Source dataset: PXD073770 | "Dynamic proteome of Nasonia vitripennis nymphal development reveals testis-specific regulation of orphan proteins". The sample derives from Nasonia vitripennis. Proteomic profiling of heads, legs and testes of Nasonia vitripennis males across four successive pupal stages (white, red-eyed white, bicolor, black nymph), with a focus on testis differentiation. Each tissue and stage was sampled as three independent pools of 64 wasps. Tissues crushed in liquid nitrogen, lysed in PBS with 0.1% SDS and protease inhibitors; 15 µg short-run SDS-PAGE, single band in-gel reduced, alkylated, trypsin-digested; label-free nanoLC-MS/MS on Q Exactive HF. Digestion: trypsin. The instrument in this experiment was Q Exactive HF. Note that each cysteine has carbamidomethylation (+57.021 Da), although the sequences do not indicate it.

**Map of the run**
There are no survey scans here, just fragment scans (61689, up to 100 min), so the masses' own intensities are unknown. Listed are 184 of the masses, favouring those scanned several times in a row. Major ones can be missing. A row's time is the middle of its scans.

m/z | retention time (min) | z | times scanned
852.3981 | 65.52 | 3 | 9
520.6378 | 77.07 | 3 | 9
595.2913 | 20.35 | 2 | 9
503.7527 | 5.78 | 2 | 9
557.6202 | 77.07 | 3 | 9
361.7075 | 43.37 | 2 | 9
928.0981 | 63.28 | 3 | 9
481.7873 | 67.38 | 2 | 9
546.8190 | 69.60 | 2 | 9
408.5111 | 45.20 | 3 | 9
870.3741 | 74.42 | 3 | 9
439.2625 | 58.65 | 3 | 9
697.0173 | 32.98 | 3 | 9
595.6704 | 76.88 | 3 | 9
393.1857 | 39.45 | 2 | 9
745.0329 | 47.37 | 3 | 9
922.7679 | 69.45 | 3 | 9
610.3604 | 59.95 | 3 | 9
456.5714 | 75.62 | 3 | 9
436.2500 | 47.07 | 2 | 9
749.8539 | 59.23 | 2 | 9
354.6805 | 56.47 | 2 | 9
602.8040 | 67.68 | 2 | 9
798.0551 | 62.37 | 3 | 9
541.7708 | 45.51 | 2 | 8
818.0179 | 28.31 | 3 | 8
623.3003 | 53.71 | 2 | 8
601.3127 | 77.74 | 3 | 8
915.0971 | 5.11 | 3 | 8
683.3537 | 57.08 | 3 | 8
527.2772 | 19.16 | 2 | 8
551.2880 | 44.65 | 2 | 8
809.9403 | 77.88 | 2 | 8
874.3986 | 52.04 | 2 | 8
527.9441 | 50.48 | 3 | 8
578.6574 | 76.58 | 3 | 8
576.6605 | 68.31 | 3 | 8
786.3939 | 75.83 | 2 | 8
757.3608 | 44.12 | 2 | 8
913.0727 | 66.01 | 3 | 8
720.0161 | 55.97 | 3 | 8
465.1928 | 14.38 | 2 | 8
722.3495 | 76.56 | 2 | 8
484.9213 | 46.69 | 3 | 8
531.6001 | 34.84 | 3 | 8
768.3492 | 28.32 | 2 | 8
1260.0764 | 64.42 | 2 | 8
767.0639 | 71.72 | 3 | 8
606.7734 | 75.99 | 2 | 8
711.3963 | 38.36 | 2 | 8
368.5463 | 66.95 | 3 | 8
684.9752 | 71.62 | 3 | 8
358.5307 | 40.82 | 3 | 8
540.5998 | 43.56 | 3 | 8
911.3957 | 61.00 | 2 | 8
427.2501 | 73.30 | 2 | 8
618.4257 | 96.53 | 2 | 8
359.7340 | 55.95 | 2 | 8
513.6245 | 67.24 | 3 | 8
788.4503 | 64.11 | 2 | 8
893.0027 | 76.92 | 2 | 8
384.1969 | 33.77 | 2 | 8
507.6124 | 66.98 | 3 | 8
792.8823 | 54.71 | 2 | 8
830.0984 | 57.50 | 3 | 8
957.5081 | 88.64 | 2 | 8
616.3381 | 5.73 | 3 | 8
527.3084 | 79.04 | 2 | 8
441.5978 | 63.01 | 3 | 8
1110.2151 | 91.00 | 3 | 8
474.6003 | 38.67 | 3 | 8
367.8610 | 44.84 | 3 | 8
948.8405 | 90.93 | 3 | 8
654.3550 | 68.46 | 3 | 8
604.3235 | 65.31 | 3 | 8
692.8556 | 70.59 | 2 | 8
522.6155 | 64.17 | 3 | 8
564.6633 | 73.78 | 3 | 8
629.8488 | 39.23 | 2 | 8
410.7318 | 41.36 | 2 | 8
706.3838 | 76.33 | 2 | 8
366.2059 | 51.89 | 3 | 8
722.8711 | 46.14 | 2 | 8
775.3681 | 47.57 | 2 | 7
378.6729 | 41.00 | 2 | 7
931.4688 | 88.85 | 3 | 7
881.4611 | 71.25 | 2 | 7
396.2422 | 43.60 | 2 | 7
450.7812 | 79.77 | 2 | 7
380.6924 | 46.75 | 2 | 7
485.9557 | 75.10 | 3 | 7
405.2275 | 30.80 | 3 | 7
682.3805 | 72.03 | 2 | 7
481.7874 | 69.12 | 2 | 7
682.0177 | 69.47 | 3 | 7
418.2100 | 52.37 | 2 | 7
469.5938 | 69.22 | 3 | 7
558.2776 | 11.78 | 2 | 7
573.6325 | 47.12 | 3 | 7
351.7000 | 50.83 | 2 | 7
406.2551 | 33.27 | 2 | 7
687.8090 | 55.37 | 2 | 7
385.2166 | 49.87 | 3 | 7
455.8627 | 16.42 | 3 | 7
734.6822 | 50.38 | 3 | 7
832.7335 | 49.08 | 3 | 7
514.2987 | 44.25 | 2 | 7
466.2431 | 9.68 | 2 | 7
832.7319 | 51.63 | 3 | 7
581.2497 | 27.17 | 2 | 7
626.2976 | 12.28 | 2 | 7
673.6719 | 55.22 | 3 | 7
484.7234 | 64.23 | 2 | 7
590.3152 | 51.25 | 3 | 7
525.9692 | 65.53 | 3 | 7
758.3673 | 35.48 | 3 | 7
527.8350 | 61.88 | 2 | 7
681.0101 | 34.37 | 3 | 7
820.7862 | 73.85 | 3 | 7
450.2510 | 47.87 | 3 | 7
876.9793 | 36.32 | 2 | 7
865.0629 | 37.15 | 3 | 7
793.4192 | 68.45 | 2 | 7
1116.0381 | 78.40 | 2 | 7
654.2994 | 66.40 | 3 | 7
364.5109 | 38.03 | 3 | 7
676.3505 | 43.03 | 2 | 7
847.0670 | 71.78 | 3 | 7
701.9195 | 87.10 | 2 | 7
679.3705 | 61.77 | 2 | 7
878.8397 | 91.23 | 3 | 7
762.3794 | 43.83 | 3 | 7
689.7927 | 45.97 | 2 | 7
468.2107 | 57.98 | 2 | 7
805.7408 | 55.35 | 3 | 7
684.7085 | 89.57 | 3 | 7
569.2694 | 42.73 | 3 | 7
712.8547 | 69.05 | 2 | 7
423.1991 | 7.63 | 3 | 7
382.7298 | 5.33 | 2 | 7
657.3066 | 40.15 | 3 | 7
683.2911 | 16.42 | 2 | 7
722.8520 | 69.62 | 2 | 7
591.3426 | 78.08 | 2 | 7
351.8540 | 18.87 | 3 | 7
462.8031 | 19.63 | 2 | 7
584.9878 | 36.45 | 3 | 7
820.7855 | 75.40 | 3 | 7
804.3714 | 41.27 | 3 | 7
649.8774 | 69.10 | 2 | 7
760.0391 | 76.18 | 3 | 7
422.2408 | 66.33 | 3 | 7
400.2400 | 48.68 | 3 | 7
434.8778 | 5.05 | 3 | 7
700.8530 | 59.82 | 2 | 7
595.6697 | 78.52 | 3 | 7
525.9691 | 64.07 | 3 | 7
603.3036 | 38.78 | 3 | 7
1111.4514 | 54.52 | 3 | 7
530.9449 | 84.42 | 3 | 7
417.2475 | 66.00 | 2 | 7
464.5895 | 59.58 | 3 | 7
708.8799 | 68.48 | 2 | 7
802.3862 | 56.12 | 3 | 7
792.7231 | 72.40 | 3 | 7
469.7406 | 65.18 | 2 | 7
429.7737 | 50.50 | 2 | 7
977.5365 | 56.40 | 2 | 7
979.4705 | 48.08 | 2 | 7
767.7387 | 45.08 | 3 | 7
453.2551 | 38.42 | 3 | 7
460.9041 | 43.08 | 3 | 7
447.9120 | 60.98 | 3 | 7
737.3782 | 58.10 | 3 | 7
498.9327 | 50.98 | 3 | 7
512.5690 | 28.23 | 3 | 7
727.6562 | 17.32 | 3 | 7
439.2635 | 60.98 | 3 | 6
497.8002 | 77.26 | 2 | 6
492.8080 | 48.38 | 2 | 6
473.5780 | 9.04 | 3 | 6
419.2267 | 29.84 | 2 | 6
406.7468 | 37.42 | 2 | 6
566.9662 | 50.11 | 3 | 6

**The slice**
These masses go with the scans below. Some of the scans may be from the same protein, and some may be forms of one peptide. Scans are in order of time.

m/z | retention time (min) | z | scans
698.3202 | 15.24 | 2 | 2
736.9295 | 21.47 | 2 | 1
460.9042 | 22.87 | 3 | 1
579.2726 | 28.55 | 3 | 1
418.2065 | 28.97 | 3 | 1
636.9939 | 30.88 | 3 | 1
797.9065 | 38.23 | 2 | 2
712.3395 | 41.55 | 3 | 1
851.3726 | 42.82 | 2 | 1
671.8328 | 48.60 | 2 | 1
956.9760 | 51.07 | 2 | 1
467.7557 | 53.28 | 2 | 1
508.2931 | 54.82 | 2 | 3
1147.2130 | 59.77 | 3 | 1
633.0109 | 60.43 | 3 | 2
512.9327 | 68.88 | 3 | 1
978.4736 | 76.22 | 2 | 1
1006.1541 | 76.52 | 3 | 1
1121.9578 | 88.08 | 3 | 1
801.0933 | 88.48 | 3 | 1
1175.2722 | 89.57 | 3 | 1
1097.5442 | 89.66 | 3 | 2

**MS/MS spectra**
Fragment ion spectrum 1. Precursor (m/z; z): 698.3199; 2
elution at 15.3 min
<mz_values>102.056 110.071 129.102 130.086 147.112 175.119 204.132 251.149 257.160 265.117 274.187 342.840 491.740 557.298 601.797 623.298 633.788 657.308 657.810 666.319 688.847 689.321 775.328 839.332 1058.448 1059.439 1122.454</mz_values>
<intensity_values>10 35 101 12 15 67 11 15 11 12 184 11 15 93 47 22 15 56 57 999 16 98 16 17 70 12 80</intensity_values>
Best match: EYM[Oxidation]NREPGEVR
ID confidence: strong
Labelled peaks:
precursor-CH4SO++	666.319
y2	274.187
precursor-H2O++	689.321
y5	557.298
b9	1122.454
b9-CH4SO	1058.448
y1	175.119
y10-CH4SO++	601.797
b6	839.332
y10++	633.788
a2	265.117
y2-NH3	257.160
a1	102.056

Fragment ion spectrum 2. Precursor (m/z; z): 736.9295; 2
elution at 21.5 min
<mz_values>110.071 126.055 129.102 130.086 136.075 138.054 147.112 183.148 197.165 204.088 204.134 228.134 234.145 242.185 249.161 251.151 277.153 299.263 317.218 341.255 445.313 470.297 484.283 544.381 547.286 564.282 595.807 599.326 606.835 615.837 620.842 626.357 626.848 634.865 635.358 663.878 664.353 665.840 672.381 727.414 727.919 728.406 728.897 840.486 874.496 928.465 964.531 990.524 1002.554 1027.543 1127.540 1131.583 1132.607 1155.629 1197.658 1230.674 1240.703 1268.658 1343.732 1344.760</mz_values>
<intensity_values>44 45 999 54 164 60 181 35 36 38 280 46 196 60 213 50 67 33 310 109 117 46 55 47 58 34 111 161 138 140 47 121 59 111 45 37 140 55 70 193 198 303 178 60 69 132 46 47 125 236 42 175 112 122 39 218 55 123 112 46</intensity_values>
Best match: unidentified

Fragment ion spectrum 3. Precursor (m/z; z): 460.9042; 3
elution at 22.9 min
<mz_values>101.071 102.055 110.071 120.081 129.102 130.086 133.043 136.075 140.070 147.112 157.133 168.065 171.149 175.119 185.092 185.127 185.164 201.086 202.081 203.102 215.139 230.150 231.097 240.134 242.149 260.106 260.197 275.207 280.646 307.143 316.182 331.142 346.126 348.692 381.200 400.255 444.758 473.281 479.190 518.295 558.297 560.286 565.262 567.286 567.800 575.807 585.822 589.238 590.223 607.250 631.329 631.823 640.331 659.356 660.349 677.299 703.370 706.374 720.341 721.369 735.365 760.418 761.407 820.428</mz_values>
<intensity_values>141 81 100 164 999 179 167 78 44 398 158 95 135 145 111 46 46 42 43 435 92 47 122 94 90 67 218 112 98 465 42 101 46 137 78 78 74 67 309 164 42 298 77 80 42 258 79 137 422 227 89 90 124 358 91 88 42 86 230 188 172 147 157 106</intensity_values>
Best match: TEDFKNELEKK
ID confidence: very strong
Labelled peaks:
y1-H2O	129.102
a2	203.102
y1	147.112
y9++	575.807
y1-NH3	130.086
imm(F)	120.081
y8++	518.295
y6	760.418
y10++	640.331
b2	231.097
y2	275.207
imm(E)	102.055
y7++	444.758
b3	346.126

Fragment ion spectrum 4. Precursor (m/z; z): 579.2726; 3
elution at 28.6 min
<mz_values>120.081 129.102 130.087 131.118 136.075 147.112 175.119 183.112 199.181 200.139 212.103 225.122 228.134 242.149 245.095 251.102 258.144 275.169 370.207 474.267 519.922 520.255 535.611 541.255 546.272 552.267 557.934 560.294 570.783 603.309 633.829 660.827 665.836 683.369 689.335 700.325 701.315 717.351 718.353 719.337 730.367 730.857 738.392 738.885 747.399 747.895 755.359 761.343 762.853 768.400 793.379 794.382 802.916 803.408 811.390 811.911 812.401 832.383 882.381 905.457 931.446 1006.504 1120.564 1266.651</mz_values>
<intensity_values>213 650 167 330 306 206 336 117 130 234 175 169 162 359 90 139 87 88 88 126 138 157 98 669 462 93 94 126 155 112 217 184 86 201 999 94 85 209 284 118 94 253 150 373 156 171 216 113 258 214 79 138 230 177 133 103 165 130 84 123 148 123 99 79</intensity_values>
Best match: GGPM[Oxidation]GGFNQRPAPYDR
ID confidence: strong
Labelled peaks:
y12++	689.335
y14+++	541.255
y1	175.119
imm(Y)	136.075
y6	718.353
y13++	762.853
y13-CH4SO++	730.857
imm(F)	120.081
y11++	660.827
b3	212.103
precursor-CH4SO+++	557.934
Probable second peptide in the scan: LQQVFLTHHEQVQK/3 at m/z 578.98, with y1 147.112, b2 242.149, y2 275.169, b3 370.207, y6 768.400, y7 905.457, y8 1006.504, y10 1266.651

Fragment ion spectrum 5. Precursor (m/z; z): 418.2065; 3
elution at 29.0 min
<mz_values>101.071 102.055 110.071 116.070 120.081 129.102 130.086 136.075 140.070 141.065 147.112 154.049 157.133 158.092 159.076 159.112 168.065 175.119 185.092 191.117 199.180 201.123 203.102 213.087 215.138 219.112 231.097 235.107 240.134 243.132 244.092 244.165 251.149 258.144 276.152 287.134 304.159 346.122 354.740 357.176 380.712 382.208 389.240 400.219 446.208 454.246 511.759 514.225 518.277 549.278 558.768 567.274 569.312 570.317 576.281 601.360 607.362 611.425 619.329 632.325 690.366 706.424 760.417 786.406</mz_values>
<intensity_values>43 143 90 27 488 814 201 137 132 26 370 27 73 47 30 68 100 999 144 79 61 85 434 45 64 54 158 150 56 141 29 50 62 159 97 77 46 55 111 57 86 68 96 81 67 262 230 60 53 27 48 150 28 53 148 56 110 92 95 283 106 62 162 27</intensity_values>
Relative to scan 3, the neutral mass is about 128.09 Da lighter. The peaks in common include scan 3's b2, b3 and y1. Moved by the same mass, divided by the ion's charge: that scan's y6 to 632.325 (y5 here), y7++ to 380.712 (y6++ here), y8++ to 454.246 (y7++ here), y9++ to 511.759 (y8++ here), y10++ to 576.281 (y9++ here).
Best match: TEDFKNELEK
ID confidence: very strong
Labelled peaks:
y1-H2O	129.102
imm(F)	120.081
a2	203.102
y1	147.112
y5	632.325
y7++	454.246
y8++	511.759
y1-NH3	130.086
y6	760.417
y2-H2O	258.144
b2	231.097
y9-H2O++	567.274
y9++	576.281
imm(E)	102.055
EL internal	243.132
y2	276.152
y3	389.240
y6++	380.712
EL-CO internal	215.138
NEL internal	357.176
b3	346.122
y4	518.277
b2-H2O	213.087
NE internal	244.092

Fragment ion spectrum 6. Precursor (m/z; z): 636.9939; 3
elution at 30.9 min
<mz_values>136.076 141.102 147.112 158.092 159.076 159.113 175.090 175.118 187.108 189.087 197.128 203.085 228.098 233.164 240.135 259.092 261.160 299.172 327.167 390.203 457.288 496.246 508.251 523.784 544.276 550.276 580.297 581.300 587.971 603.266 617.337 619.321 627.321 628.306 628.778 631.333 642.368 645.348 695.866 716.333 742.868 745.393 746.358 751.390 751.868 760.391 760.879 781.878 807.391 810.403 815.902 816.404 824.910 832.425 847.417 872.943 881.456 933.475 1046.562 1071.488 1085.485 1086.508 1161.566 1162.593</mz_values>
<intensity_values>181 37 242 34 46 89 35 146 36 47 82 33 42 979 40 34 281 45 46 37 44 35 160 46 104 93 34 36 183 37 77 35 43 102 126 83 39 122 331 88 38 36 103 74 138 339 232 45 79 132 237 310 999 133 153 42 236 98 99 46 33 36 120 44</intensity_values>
Best match: FLEETKDLTSQQRGEK
ID confidence: very strong
Labelled peaks:
y14++	824.910
a2	233.164
y13++	760.391
y12++	695.866
y14-NH3++	816.404
b2	261.160
y1	147.112
y14-H2O++	815.902
y15++	881.456
y15+++	587.971
y13-NH3++	751.868
y7	832.425
y11++	645.348
y9	1046.562
y8	933.475
y14+++	550.276
y5	617.337
y13-H2O++	751.390
TS internal	189.087
y9++	523.784
b15-H2O++	872.943
b3	390.203
y10++	581.300
y6	745.393
EE internal	259.092

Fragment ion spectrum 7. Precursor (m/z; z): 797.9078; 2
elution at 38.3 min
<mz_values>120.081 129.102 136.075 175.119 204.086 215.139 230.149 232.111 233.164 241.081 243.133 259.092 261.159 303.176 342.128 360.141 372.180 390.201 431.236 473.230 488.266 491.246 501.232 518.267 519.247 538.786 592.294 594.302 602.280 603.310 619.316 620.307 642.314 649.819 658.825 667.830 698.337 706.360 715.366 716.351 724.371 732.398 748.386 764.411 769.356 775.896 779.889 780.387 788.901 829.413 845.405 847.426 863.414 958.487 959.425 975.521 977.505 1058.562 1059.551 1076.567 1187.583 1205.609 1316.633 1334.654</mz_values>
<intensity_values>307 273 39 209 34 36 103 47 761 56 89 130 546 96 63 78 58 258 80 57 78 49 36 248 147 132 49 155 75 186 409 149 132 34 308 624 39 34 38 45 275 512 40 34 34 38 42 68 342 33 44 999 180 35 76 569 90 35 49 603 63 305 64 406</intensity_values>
Compared with scan 6, this peptide measures about 314.16 Da lighter. Shared peaks include that scan's b2 and b3. Shifted by that mass: scan 6's y5 to 303.176 (y2 here), y6 to 431.236 (y3 here), y7 to 518.267 (y4 here), y8 to 619.316 (y5 here), y9 to 732.398 (y6 here).
Best match: FLEETKDLTSQQR
ID confidence: very strong
Labelled peaks:
y7	847.426
a2	233.164
y11++	667.830
y9	1076.567
y8	975.521
b2	261.159
y6	732.398
y5	619.316
y11	1334.654
precursor-H2O++	788.901
y11-H2O++	658.825
imm(F)	120.081
y10	1205.609
y12++	724.371
b3	390.201
y4	518.267
y1	175.119
y10++	603.310
b7	863.414
y10-H2O++	594.302
b4	519.247
y9++	538.786
EE internal	259.092
TK internal	230.149
y2	303.176
LE internal	243.133
y3	431.236
y8++	488.266
EET internal	360.141
b5-H2O	602.280
y11-H2O	1316.633
EET-H2O internal	342.128
EE-H2O internal	241.081
a4	491.246
b7-H2O	845.405
b6	748.386
y6-NH3	715.366
b4-H2O	501.232
LT internal	215.139
y9-H2O	1058.562
b8-H2O	958.487
y7-H2O	829.413

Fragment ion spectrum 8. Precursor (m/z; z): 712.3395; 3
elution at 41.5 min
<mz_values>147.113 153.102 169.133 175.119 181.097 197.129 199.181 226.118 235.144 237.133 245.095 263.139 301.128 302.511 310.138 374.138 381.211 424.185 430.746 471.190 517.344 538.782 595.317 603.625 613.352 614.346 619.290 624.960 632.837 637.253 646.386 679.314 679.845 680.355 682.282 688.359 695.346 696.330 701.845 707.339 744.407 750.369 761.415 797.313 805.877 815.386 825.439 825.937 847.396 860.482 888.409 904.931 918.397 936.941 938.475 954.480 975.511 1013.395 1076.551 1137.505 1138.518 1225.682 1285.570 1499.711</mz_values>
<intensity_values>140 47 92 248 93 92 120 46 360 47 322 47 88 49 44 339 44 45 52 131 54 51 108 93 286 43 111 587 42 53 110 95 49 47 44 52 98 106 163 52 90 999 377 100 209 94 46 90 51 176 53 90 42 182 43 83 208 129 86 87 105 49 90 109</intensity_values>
Best match: VYPM[Oxidation]EPPNDTDVDETIKR
ID confidence: very strong
Labelled peaks:
y13++	750.369
y16+++	624.960
y6	761.415
a2	235.144
PM[Oxidation]E internal	374.138
PM[Oxidation] internal	245.095
y1	175.119
y8	975.511
y16++	936.941
y7	860.482
y12++	701.845
PM[Oxidation]EP internal	471.190
y5	646.386
y17+++	679.314
y16-CH4SO++	904.931
y9	1076.551
y4	517.344
y15++	888.409
y7++	430.746
y9++	538.782
b2	263.139
PPND internal	424.185
PM[Oxidation]EPPN internal	682.282
y6++	381.211

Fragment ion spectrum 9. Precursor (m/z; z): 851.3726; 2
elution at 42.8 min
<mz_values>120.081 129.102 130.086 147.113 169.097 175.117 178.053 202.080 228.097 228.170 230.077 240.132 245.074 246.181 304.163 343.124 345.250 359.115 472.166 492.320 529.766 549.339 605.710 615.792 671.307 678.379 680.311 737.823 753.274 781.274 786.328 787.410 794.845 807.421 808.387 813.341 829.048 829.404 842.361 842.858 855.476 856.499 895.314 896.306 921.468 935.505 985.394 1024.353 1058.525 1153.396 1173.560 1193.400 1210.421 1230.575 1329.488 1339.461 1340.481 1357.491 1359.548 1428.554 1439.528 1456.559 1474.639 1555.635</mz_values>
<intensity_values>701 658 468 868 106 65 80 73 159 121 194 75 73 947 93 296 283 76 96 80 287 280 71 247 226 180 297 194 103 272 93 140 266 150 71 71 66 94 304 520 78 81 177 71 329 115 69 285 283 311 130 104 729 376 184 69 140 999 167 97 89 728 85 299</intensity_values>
Best match: [Acetyl]-ANDEGDHNEEGFVVK
ID confidence: very strong
Labelled peaks:
b12	1357.491
y2	246.181
y1	147.113
b11	1210.421
b13	1456.559
imm(F)	120.081
y1-H2O	129.102
precursor-NH3++	842.858
y1-NH3	130.086
y11	1230.575
y8	921.468
b10	1153.396
precursor-H2O++	842.361
b14	1555.635
y12++	680.311
b3	343.124
y9++	529.766
b9	1024.353
y9	1058.525
y3	345.250
y5	549.339
b7	781.274
y14++	794.845
y11++	615.792
y12-H2O++	671.307
y13++	737.823
ND internal	230.077
a12	1329.488
y6	678.379
b8	895.314
b2	228.097
y7	807.421
y10	1173.560
y2-H2O	228.170
b11-NH3	1193.400
a7	753.274
b4	472.166
GFV internal	304.163
y14-NH3++	786.328
b13-NH3	1439.528
y13	1474.639
y4	492.320
DE internal	245.074
ND-CO internal	202.080
b11++	605.710

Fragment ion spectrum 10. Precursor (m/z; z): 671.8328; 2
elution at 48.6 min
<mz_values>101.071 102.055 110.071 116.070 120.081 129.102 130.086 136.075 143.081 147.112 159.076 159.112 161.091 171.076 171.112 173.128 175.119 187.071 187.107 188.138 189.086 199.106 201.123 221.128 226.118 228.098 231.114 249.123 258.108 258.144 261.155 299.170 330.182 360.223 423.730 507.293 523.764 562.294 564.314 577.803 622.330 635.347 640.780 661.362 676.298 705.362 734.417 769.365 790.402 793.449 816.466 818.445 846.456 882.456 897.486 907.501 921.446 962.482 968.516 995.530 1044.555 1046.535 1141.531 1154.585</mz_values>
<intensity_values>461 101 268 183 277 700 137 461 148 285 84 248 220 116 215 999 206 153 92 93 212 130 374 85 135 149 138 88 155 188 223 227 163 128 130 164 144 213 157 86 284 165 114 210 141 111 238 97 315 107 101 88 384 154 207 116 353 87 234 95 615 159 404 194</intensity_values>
Best match: STGEAYVQFVNK
ID confidence: very strong
Labelled peaks:
y1-H2O	129.102
imm(Y)	136.075
imm(Q)	101.071
y1	147.112
imm(F)	120.081
y6	734.417
y8	968.516
y2	261.155
a2	161.091
b2	189.086
y7	897.486
y10	1154.585
y5	635.347
y4	507.293
GEA internal	258.108
b3-H2O	228.098
y1-NH3	130.086
y3	360.223
b2-H2O	171.076
imm(E)	102.055

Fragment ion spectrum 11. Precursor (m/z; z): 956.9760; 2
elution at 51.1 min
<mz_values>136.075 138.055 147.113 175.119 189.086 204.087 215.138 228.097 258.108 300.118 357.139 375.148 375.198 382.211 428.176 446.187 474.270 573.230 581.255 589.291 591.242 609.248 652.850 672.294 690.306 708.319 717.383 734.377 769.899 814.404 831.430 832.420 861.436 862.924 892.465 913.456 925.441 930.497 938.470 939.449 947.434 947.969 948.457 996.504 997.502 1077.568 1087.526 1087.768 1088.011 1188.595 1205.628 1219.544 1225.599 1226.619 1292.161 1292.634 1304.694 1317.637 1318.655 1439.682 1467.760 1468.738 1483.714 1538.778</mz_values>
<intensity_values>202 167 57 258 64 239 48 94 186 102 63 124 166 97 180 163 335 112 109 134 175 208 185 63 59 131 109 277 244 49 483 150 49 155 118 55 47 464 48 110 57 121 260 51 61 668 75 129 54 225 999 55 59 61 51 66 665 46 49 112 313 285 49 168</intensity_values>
Compared with scan 10, the neutral mass is about 570.29 Da heavier. Shared peaks include scan 10's b2. Shifted by that mass: that scan's y1 to 717.383 (y6 here), y2 to 831.430 (y7 here), y3 to 930.497 (y8 here), y4 to 1077.568 (y9 here), y5 to 1205.628 (y10 here).
Best match: STGEAYVQFVNKDVAER
ID confidence: very strong
Labelled peaks:
y10	1205.628
y9	1077.568
y11	1304.694
y7	831.430
y8	930.497
y4	474.270
y12	1467.760
y12++	734.377
precursor-NH3++	948.457
y1	175.119
y13++	769.899
y10-NH3	1188.595
b6	609.248
imm(Y)	136.075
GEA internal	258.108
y11++	652.850
b5-H2O	428.176
b6-H2O	591.242
y3	375.198
b5	446.187
y15++	862.924
y5	589.291
b7	708.319
b4	375.148
precursor-H2O++	947.969
b13	1439.682
y6	717.383
a6	581.255
b3-H2O	228.097
b2	189.086
b4-H2O	357.139
b7-H2O	690.306
y16++	913.456
y7-NH3	814.404

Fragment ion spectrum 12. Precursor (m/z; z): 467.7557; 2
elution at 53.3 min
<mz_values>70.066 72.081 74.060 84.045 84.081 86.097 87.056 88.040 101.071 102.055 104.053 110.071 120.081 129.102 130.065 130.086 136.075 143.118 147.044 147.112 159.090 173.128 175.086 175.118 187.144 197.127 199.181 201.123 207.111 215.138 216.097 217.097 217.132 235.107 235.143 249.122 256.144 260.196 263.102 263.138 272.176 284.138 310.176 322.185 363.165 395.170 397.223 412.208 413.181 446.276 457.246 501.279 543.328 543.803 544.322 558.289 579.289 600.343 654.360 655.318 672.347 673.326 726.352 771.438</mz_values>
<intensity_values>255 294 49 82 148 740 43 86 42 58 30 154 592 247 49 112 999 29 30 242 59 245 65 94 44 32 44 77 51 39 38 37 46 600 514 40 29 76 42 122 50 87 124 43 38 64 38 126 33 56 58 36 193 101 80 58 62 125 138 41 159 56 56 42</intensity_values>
Best match: YVEPWIK
ID confidence: very strong
Labelled peaks:
imm(Y)	136.075
imm(L/I)	86.097
a2	235.143
imm(V)	72.081
imm(P)	70.066
y1-H2O	129.102
y1	147.112
y4	543.328
imm(K-NH3)	84.081
y5-H2O	654.360
b2	263.138
y1-NH3	130.086
PW internal	284.138
imm(E-H2O)	84.045
y2	260.196
EPW-H2O internal	395.170
imm(W)	159.090
imm(E)	102.055
y3	446.276
y6	771.438
PWI internal	397.223
EPW internal	413.181
PW-CO internal	256.144

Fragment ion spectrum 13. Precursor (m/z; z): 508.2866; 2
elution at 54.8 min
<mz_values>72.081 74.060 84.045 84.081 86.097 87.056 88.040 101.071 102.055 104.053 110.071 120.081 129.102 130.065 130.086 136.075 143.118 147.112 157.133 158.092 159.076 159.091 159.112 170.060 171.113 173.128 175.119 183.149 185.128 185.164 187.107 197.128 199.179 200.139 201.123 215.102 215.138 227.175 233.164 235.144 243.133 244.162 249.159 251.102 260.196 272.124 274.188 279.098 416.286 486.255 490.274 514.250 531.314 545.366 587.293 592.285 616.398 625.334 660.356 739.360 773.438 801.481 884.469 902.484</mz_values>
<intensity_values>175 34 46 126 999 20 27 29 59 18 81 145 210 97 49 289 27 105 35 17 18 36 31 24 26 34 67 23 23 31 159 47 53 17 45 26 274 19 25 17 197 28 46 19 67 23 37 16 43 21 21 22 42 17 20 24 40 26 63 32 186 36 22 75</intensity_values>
Best match: IELEDGVLK
ID confidence: very strong
Labelled peaks:
imm(L/I)	86.097
a2	215.138
y1-H2O	129.102
b2	243.133
y7	773.438
imm(V)	72.081
imm(K-NH3)	84.081
y1	147.112
y8	902.484
y2	260.196
y6	660.356
imm(E)	102.055
y1-NH3	130.086
imm(E-H2O)	84.045
y4	416.286
y5	531.314
imm(D)	88.040
DGV internal	272.124
y8-H2O	884.469

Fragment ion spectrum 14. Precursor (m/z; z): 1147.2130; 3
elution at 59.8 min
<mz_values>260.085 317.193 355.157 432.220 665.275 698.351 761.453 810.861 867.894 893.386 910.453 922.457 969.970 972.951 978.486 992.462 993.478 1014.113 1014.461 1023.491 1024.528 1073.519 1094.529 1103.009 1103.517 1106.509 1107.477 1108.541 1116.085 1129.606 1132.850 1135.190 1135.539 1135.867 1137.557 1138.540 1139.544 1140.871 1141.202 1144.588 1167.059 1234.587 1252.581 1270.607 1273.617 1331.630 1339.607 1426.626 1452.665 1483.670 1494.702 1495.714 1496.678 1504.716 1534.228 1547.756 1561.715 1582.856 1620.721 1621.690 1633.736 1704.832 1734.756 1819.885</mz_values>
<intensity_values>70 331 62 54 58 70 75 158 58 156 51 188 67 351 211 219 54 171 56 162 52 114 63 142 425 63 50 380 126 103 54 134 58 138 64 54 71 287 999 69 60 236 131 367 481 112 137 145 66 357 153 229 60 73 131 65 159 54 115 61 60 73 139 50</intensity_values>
Best match: DGSIYELDGRKPYPINHGSSNSETFLEDAAR isolated at M+1
ID confidence: very strong
Labelled peaks:
precursor-NH3+++	1141.202
y23++	1273.617
y20++ isotope	1103.517
y14	1483.670
y18++	972.951
y3	317.193
precursor-H2O+++	1140.871
b11	1234.587
b13 isotope	1495.714
b17++	978.486
y8	922.457
b28++	1561.715
y15++	810.861
b8	893.386
b13	1494.702
y13	1426.626
y20++	1103.009
y16	1734.756
y12	1339.607
y11	1252.581
y15	1620.721
b15	1704.832
y10 isotope	1139.544
b3	260.085
b17-NH3++	969.970
b10	1106.509
b4-H2O	355.157
y21++	1167.059
y16++	867.894
b6	665.275
y10	1138.540
y4	432.220

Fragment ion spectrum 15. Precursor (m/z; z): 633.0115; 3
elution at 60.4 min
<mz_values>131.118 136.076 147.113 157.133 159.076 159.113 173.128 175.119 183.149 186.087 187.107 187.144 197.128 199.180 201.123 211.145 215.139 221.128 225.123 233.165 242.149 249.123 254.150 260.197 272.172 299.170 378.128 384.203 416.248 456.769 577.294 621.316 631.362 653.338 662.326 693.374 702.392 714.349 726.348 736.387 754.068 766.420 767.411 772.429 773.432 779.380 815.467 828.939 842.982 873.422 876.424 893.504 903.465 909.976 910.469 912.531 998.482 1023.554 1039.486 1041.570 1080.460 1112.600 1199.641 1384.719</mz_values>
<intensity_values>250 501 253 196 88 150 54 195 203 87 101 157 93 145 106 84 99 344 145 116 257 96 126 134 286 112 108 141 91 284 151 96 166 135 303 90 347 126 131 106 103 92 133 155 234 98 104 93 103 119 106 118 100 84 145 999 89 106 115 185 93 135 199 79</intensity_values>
Best match: LQGTLGQSAEPIASHFIK
ID confidence: very strong
Labelled peaks:
y8	912.531
y6	702.392
y8++	456.769
b2	242.149
y1	147.113
y11	1199.641
y9	1041.570
y5	631.362
b2-NH3	225.123
PIASHF internal	653.338
y10	1112.600
y2	260.197
b8-H2O	767.411
b3	299.170
y9-H2O	1023.554
y7	815.467
y13	1384.719

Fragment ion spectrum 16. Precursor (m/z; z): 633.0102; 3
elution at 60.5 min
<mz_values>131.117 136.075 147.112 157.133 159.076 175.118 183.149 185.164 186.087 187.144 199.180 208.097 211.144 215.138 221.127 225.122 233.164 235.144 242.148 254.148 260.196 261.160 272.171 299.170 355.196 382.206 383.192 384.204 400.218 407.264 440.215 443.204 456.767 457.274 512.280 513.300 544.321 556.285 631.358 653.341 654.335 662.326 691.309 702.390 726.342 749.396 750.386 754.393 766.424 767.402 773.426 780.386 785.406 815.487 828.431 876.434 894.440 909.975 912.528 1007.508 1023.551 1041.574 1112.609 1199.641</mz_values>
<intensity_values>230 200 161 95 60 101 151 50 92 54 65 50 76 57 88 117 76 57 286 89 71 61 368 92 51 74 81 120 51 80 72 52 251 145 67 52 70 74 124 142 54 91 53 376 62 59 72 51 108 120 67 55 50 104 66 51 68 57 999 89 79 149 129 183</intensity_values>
The same precursor as scan 15 and at about the same time. Shared peaks include that scan's y2, y5, y6, y8, y8++, y9, y10 and y11.
Best match: LQGTLGQSAEPIASHFIK
ID confidence: very strong
Labelled peaks:
y8	912.528
y6	702.390
b2	242.148
y8++	456.767
y11	1199.641
y1	147.112
PI-CO internal	183.149
y9	1041.574
PIASHF internal	653.341
y10	1112.609
y5	631.358
b8-H2O	767.402
b2-NH3	225.122
QG internal	186.087
b3	299.170
b4-NH3	383.192
y3	407.264
y9-H2O	1023.551
PI internal	211.144
FI-CO internal	233.164
b4-H2O	382.206
y2	260.196
y4	544.321
y9-H2O++	512.280
y16++	828.431
FI internal	261.160
GT internal	159.076
y14++	749.396
TL internal	215.138
TL-CO internal	187.144
b5	513.300
ASHF internal	443.204
b4	400.218
b8	785.406

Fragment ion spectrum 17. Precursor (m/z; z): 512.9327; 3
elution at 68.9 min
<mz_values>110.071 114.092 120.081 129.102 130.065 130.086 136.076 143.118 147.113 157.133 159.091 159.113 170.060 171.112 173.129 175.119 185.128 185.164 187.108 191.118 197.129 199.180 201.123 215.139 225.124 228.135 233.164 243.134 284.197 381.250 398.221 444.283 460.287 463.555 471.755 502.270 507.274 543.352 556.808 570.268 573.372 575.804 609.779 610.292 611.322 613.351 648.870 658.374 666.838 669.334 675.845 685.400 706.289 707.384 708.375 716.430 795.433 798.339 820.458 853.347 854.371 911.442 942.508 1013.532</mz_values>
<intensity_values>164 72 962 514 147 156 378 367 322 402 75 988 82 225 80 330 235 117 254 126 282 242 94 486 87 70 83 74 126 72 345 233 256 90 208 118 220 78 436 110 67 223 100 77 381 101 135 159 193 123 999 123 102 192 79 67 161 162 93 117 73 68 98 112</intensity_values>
Best match: SVEAFMEEAIVRR
ID confidence: strong
Labelled peaks:
y11++	675.845
a2	159.113
imm(F)	120.081
y10++	611.322
y1	175.119
b2	187.108
y9++	575.804
y11-H2O++	666.838
AIV internal	284.197
y8++	502.270

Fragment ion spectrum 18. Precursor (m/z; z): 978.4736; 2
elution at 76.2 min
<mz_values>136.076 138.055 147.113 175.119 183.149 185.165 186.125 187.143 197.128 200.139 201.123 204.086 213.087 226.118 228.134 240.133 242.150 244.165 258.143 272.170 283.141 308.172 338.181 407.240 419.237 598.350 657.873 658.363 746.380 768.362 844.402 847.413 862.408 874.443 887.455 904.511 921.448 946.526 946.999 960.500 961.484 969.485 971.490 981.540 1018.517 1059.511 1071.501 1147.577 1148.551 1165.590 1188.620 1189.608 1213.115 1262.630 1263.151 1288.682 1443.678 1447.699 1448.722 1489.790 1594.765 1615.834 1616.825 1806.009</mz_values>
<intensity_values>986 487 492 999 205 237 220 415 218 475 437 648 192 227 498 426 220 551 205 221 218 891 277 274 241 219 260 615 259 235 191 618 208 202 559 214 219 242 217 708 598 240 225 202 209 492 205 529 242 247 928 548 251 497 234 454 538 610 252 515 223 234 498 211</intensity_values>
Best match: TMQFCVEVLTSANTTPR isolated at M+1
ID confidence: very strong
Labelled peaks:
y1	175.119
y11	1188.620
y9	960.500
y8	847.413
y13	1447.699
y7	746.380
y14	1594.765
y2	272.170

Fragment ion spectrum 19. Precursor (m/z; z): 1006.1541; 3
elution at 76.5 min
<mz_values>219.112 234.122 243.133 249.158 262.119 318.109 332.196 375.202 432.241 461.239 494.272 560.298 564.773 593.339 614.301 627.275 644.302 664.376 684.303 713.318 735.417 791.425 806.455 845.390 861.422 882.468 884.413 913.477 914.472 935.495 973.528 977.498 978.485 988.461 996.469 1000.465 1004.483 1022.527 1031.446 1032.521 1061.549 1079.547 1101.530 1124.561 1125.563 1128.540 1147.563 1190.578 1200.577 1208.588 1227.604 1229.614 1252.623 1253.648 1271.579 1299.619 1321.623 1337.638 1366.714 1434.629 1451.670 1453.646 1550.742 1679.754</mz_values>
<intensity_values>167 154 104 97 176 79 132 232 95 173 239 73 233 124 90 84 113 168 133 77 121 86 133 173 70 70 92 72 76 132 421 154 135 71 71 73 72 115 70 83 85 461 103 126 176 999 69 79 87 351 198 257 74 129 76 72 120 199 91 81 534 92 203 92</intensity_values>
Best match: NFIVTNWADKEAEN[Deamidated]GVVPFSIHEQDR
ID confidence: moderate
Alternatives: NFIVTN[Deamidated]WADKEAENGVVPFSIHEQDR [very weak]
Labelled peaks (best match):
y9	1128.540
y9++	564.773
b3	375.202
y10	1227.604
b2	262.119
a2	234.122
y17++	978.485
y5	684.303
y23++	1321.623
b20-H2O++	1101.530
y7	884.413
y10++	614.301
precursor-NH3+++	1000.465

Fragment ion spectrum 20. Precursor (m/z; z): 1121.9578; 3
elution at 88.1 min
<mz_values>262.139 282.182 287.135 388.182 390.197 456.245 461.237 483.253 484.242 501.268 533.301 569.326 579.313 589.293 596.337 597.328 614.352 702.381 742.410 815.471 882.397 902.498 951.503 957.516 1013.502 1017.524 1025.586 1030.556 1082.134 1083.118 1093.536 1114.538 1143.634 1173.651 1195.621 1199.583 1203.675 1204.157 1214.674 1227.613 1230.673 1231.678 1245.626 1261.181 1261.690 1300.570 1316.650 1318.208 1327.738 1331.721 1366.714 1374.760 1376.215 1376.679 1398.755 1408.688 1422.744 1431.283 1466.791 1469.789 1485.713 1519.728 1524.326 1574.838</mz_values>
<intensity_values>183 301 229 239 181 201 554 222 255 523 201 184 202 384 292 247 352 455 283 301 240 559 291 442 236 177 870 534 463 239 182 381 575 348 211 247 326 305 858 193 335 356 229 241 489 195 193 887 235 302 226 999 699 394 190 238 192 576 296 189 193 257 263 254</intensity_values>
Best match: LTTNALLNDQDLPVRVEAAIALQSLLQAQDK isolated at M+2
ID confidence: very strong
Labelled peaks:
y25++	1374.760
y24++	1318.208
y19++	1025.586
y11	1214.674
y26++	1431.283
y10	1143.634
y8	902.498
y4	461.237
y9	1030.556
b5	501.268
y23++ isotope	1261.690
y20++	1082.134
y6	702.381
y5	589.293
b6	614.352
b23++	1230.673
y22++	1203.675
y7	815.471
y27++	1466.791
b6-H2O	596.337
b5-NH3	484.242
b6-NH3	597.328
b11	1199.583
y23++	1261.181
TTNA internal	388.182
y12	1327.738
TNA internal	287.135
b5-H2O	483.253
LLND internal	456.245
y2	262.139
y3	390.197

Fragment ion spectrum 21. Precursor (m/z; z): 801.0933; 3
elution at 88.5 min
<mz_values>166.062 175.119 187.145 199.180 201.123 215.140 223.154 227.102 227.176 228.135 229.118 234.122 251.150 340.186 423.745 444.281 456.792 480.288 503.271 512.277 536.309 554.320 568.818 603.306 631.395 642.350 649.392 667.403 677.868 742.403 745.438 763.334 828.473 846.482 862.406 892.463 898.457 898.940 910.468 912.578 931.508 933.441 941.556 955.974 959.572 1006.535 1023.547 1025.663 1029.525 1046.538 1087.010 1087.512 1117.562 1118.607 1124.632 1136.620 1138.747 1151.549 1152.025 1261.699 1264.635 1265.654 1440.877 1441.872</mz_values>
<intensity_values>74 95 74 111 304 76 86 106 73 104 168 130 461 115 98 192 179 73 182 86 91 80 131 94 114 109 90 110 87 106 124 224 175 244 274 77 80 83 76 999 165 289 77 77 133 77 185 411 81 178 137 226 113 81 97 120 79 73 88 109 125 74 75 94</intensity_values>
Best match: QLVQNPETLIFALAVCAQQEK isolated at M+1
ID confidence: strong
Labelled peaks:
y8	933.441
y7	862.406
y6	763.334
b9	1023.547
y9	1046.538
y11	1264.635
b10	1136.620
y10	1117.562
y5	603.306
b10-H2O	1118.607
PETLI internal	554.320
b8-H2O	892.463
b9-NH3	1006.535
b8	910.468
Probable second peptide in the scan: LHPVALNTISTNILPEILTLVK/3 at m/z 800.48, with b2 251.150, b6 631.395, b7 745.438, b8 846.482, y8 912.578, y9 1025.663, y10 1138.747

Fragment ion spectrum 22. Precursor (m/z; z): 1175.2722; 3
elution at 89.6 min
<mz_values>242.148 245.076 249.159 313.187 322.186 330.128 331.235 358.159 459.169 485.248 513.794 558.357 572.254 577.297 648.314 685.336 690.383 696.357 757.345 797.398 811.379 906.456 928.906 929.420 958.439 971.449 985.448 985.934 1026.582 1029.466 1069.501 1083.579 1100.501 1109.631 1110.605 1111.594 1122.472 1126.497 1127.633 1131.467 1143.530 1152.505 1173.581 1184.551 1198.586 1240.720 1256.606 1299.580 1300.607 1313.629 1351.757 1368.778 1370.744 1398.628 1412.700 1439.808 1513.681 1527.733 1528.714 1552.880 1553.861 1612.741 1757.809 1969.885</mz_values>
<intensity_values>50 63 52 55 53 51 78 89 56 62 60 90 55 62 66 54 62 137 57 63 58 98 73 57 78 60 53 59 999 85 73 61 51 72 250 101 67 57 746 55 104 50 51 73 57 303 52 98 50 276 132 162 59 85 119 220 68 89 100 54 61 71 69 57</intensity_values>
Best match: LYGKDLSEYDDVDVDELLAQLTPEEINILAK isolated at M+2
ID confidence: very strong
Labelled peaks:
y9	1026.582
y10	1127.633
y11	1240.720
y10-NH3	1110.605
y13	1439.808
y12	1368.778
PEEINI internal	696.357
y12-NH3	1351.757
b8	906.456
b11	1299.580
y5	558.357
DEL internal	358.159
b12	1398.628
y3	331.235
b16++	928.906
b9	1069.501
b10	1184.551
y10-H2O	1109.631
b14	1612.741
b13	1513.681
DE internal	245.076
b5	577.297
b6	690.383
y9++	513.794
b13++	757.345
b17	1969.885
DVDE internal	459.169
LAQ internal	313.187
y14	1552.880
b17++	985.448
a2	249.159
DDV internal	330.128
QL internal	242.148

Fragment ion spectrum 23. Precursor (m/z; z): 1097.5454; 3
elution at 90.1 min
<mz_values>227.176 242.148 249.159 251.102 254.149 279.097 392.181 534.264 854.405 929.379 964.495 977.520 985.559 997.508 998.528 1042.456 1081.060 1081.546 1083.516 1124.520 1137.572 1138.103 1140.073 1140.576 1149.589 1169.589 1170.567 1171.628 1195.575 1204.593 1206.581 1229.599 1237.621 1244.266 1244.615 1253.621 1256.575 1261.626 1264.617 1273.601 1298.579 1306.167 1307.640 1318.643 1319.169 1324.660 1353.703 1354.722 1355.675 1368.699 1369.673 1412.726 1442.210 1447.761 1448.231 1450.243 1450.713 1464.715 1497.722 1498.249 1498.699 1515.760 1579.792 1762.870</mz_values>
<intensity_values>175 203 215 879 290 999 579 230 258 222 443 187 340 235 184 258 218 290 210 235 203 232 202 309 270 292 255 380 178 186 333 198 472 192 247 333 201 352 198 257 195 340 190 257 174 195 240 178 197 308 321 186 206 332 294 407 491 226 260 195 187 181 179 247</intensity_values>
Best match: DYIYTLNELENGLTHDDLWNAAEIQLVK
ID confidence: strong
Labelled peaks:
b2	279.097
a2	251.102
b3	392.181
y25++	1450.243
y10	1171.628
y22++	1261.626
y9	985.559
y20++ isotope	1140.576
y24++	1368.699
y20++	1140.073
y26-NH3++	1498.249
y21++	1204.593
y27-NH3++	1579.792

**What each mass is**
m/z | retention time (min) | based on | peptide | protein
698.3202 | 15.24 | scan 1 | EYM[Oxidation]NREPGEVR | Ubiquitin carboxyl-terminal hydrolase (A0A7M7TE66)
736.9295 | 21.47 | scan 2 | unknown | -
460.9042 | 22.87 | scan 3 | TEDFKNELEKK | Ubiquitin carboxyl-terminal hydrolase (A0A7M7TE66)
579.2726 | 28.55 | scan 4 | GGPM[Oxidation]GGFNQRPAPYDR | RRM domain-containing protein (A0A7M7H952)
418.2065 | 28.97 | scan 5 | TEDFKNELEK | Ubiquitin carboxyl-terminal hydrolase (A0A7M7TE66)
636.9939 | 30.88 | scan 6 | FLEETKDLTSQQRGEK | Ubiquitin carboxyl-terminal hydrolase (A0A7M7TE66)
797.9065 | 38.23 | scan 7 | FLEETKDLTSQQR | Ubiquitin carboxyl-terminal hydrolase (A0A7M7TE66)
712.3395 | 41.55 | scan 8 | VYPM[Oxidation]EPPNDTDVDETIKR | Tropomodulin (A0A7M7T6F5)
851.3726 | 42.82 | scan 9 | [Acetyl]-ANDEGDHNEEGFVVK | RRM domain-containing protein (A0A7M7H952)
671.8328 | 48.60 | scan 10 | STGEAYVQFVNK | RRM domain-containing protein (A0A7M7H952)
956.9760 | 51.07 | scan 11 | STGEAYVQFVNKDVAER | RRM domain-containing protein (A0A7M7H952)
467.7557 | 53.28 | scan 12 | YVEPWIK | Importin N-terminal domain-containing protein (A0A7M7QBI2)
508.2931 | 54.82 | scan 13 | IELEDGVLK | Ubiquitin carboxyl-terminal hydrolase (A0A7M7TE66)
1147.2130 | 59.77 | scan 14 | DGSIYELDGRKPYPINHGSSNSETFLEDAAR isolated at M+1 | Ubiquitin carboxyl-terminal hydrolase (A0A7M7TE66)
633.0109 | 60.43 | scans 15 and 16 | LQGTLGQSAEPIASHFIK | Importin N-terminal domain-containing protein (A0A7M7QBI2)
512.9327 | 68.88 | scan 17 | SVEAFMEEAIVRR | Deoxyribodipyrimidine photo-lyase (A0A7M7LRK8)
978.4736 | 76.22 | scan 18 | TMQFCVEVLTSANTTPR isolated at M+1 | Importin N-terminal domain-containing protein (A0A7M7QBI2)
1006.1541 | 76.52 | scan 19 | NFIVTNWADKEAEN[Deamidated]GVVPFSIHEQDR (uncertain) | Importin N-terminal domain-containing protein (A0A7M7QBI2), if the peptide is right
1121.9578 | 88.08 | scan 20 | LTTNALLNDQDLPVRVEAAIALQSLLQAQDK isolated at M+2 | Importin N-terminal domain-containing protein (A0A7M7QBI2)
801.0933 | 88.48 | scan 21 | QLVQNPETLIFALAVCAQQEK isolated at M+1 | -
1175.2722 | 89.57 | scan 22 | LYGKDLSEYDDVDVDELLAQLTPEEINILAK isolated at M+2 | Tropomodulin (A0A7M7T6F5)
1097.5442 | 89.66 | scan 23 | DYIYTLNELENGLTHDDLWNAAEIQLVK | Deoxyribodipyrimidine photo-lyase (A0A7M7LRK8)

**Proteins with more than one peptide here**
- Scans 1, 3, 5, 6, 7, 13 and 14: 7 peptides of Ubiquitin carboxyl-terminal hydrolase (100118820, A0A7M7TE66). These scans cover residues 59-69, 107-115, 117-132, 172-202 and 206-216 of its 226 residues.
- Scans 4, 9, 10 and 11: 4 peptides of RRM domain-containing protein (100115988, A0A7M7H952). These scans cover residues 2-16, 153-169 and 203-218 of its 563 residues.
- Scans 8 and 22: 2 peptides of Tropomodulin (A0A7M7T6F5). These scans cover residues 80-110 and 253-270 of its 473 residues.
- Scans 12, 15, 16, 18 and 20: 4 peptides of Importin N-terminal domain-containing protein (A0A7M7QBI2). These scans cover residues 464-480, 553-583, 587-593 and 853-870 of its 1105 residues. Scan 19 may belong here too.
- Scans 17 and 23: 2 peptides of Deoxyribodipyrimidine photo-lyase (100119526, A0A7M7LRK8). These scans cover residues 383-395 and 431-458 of its 568 residues.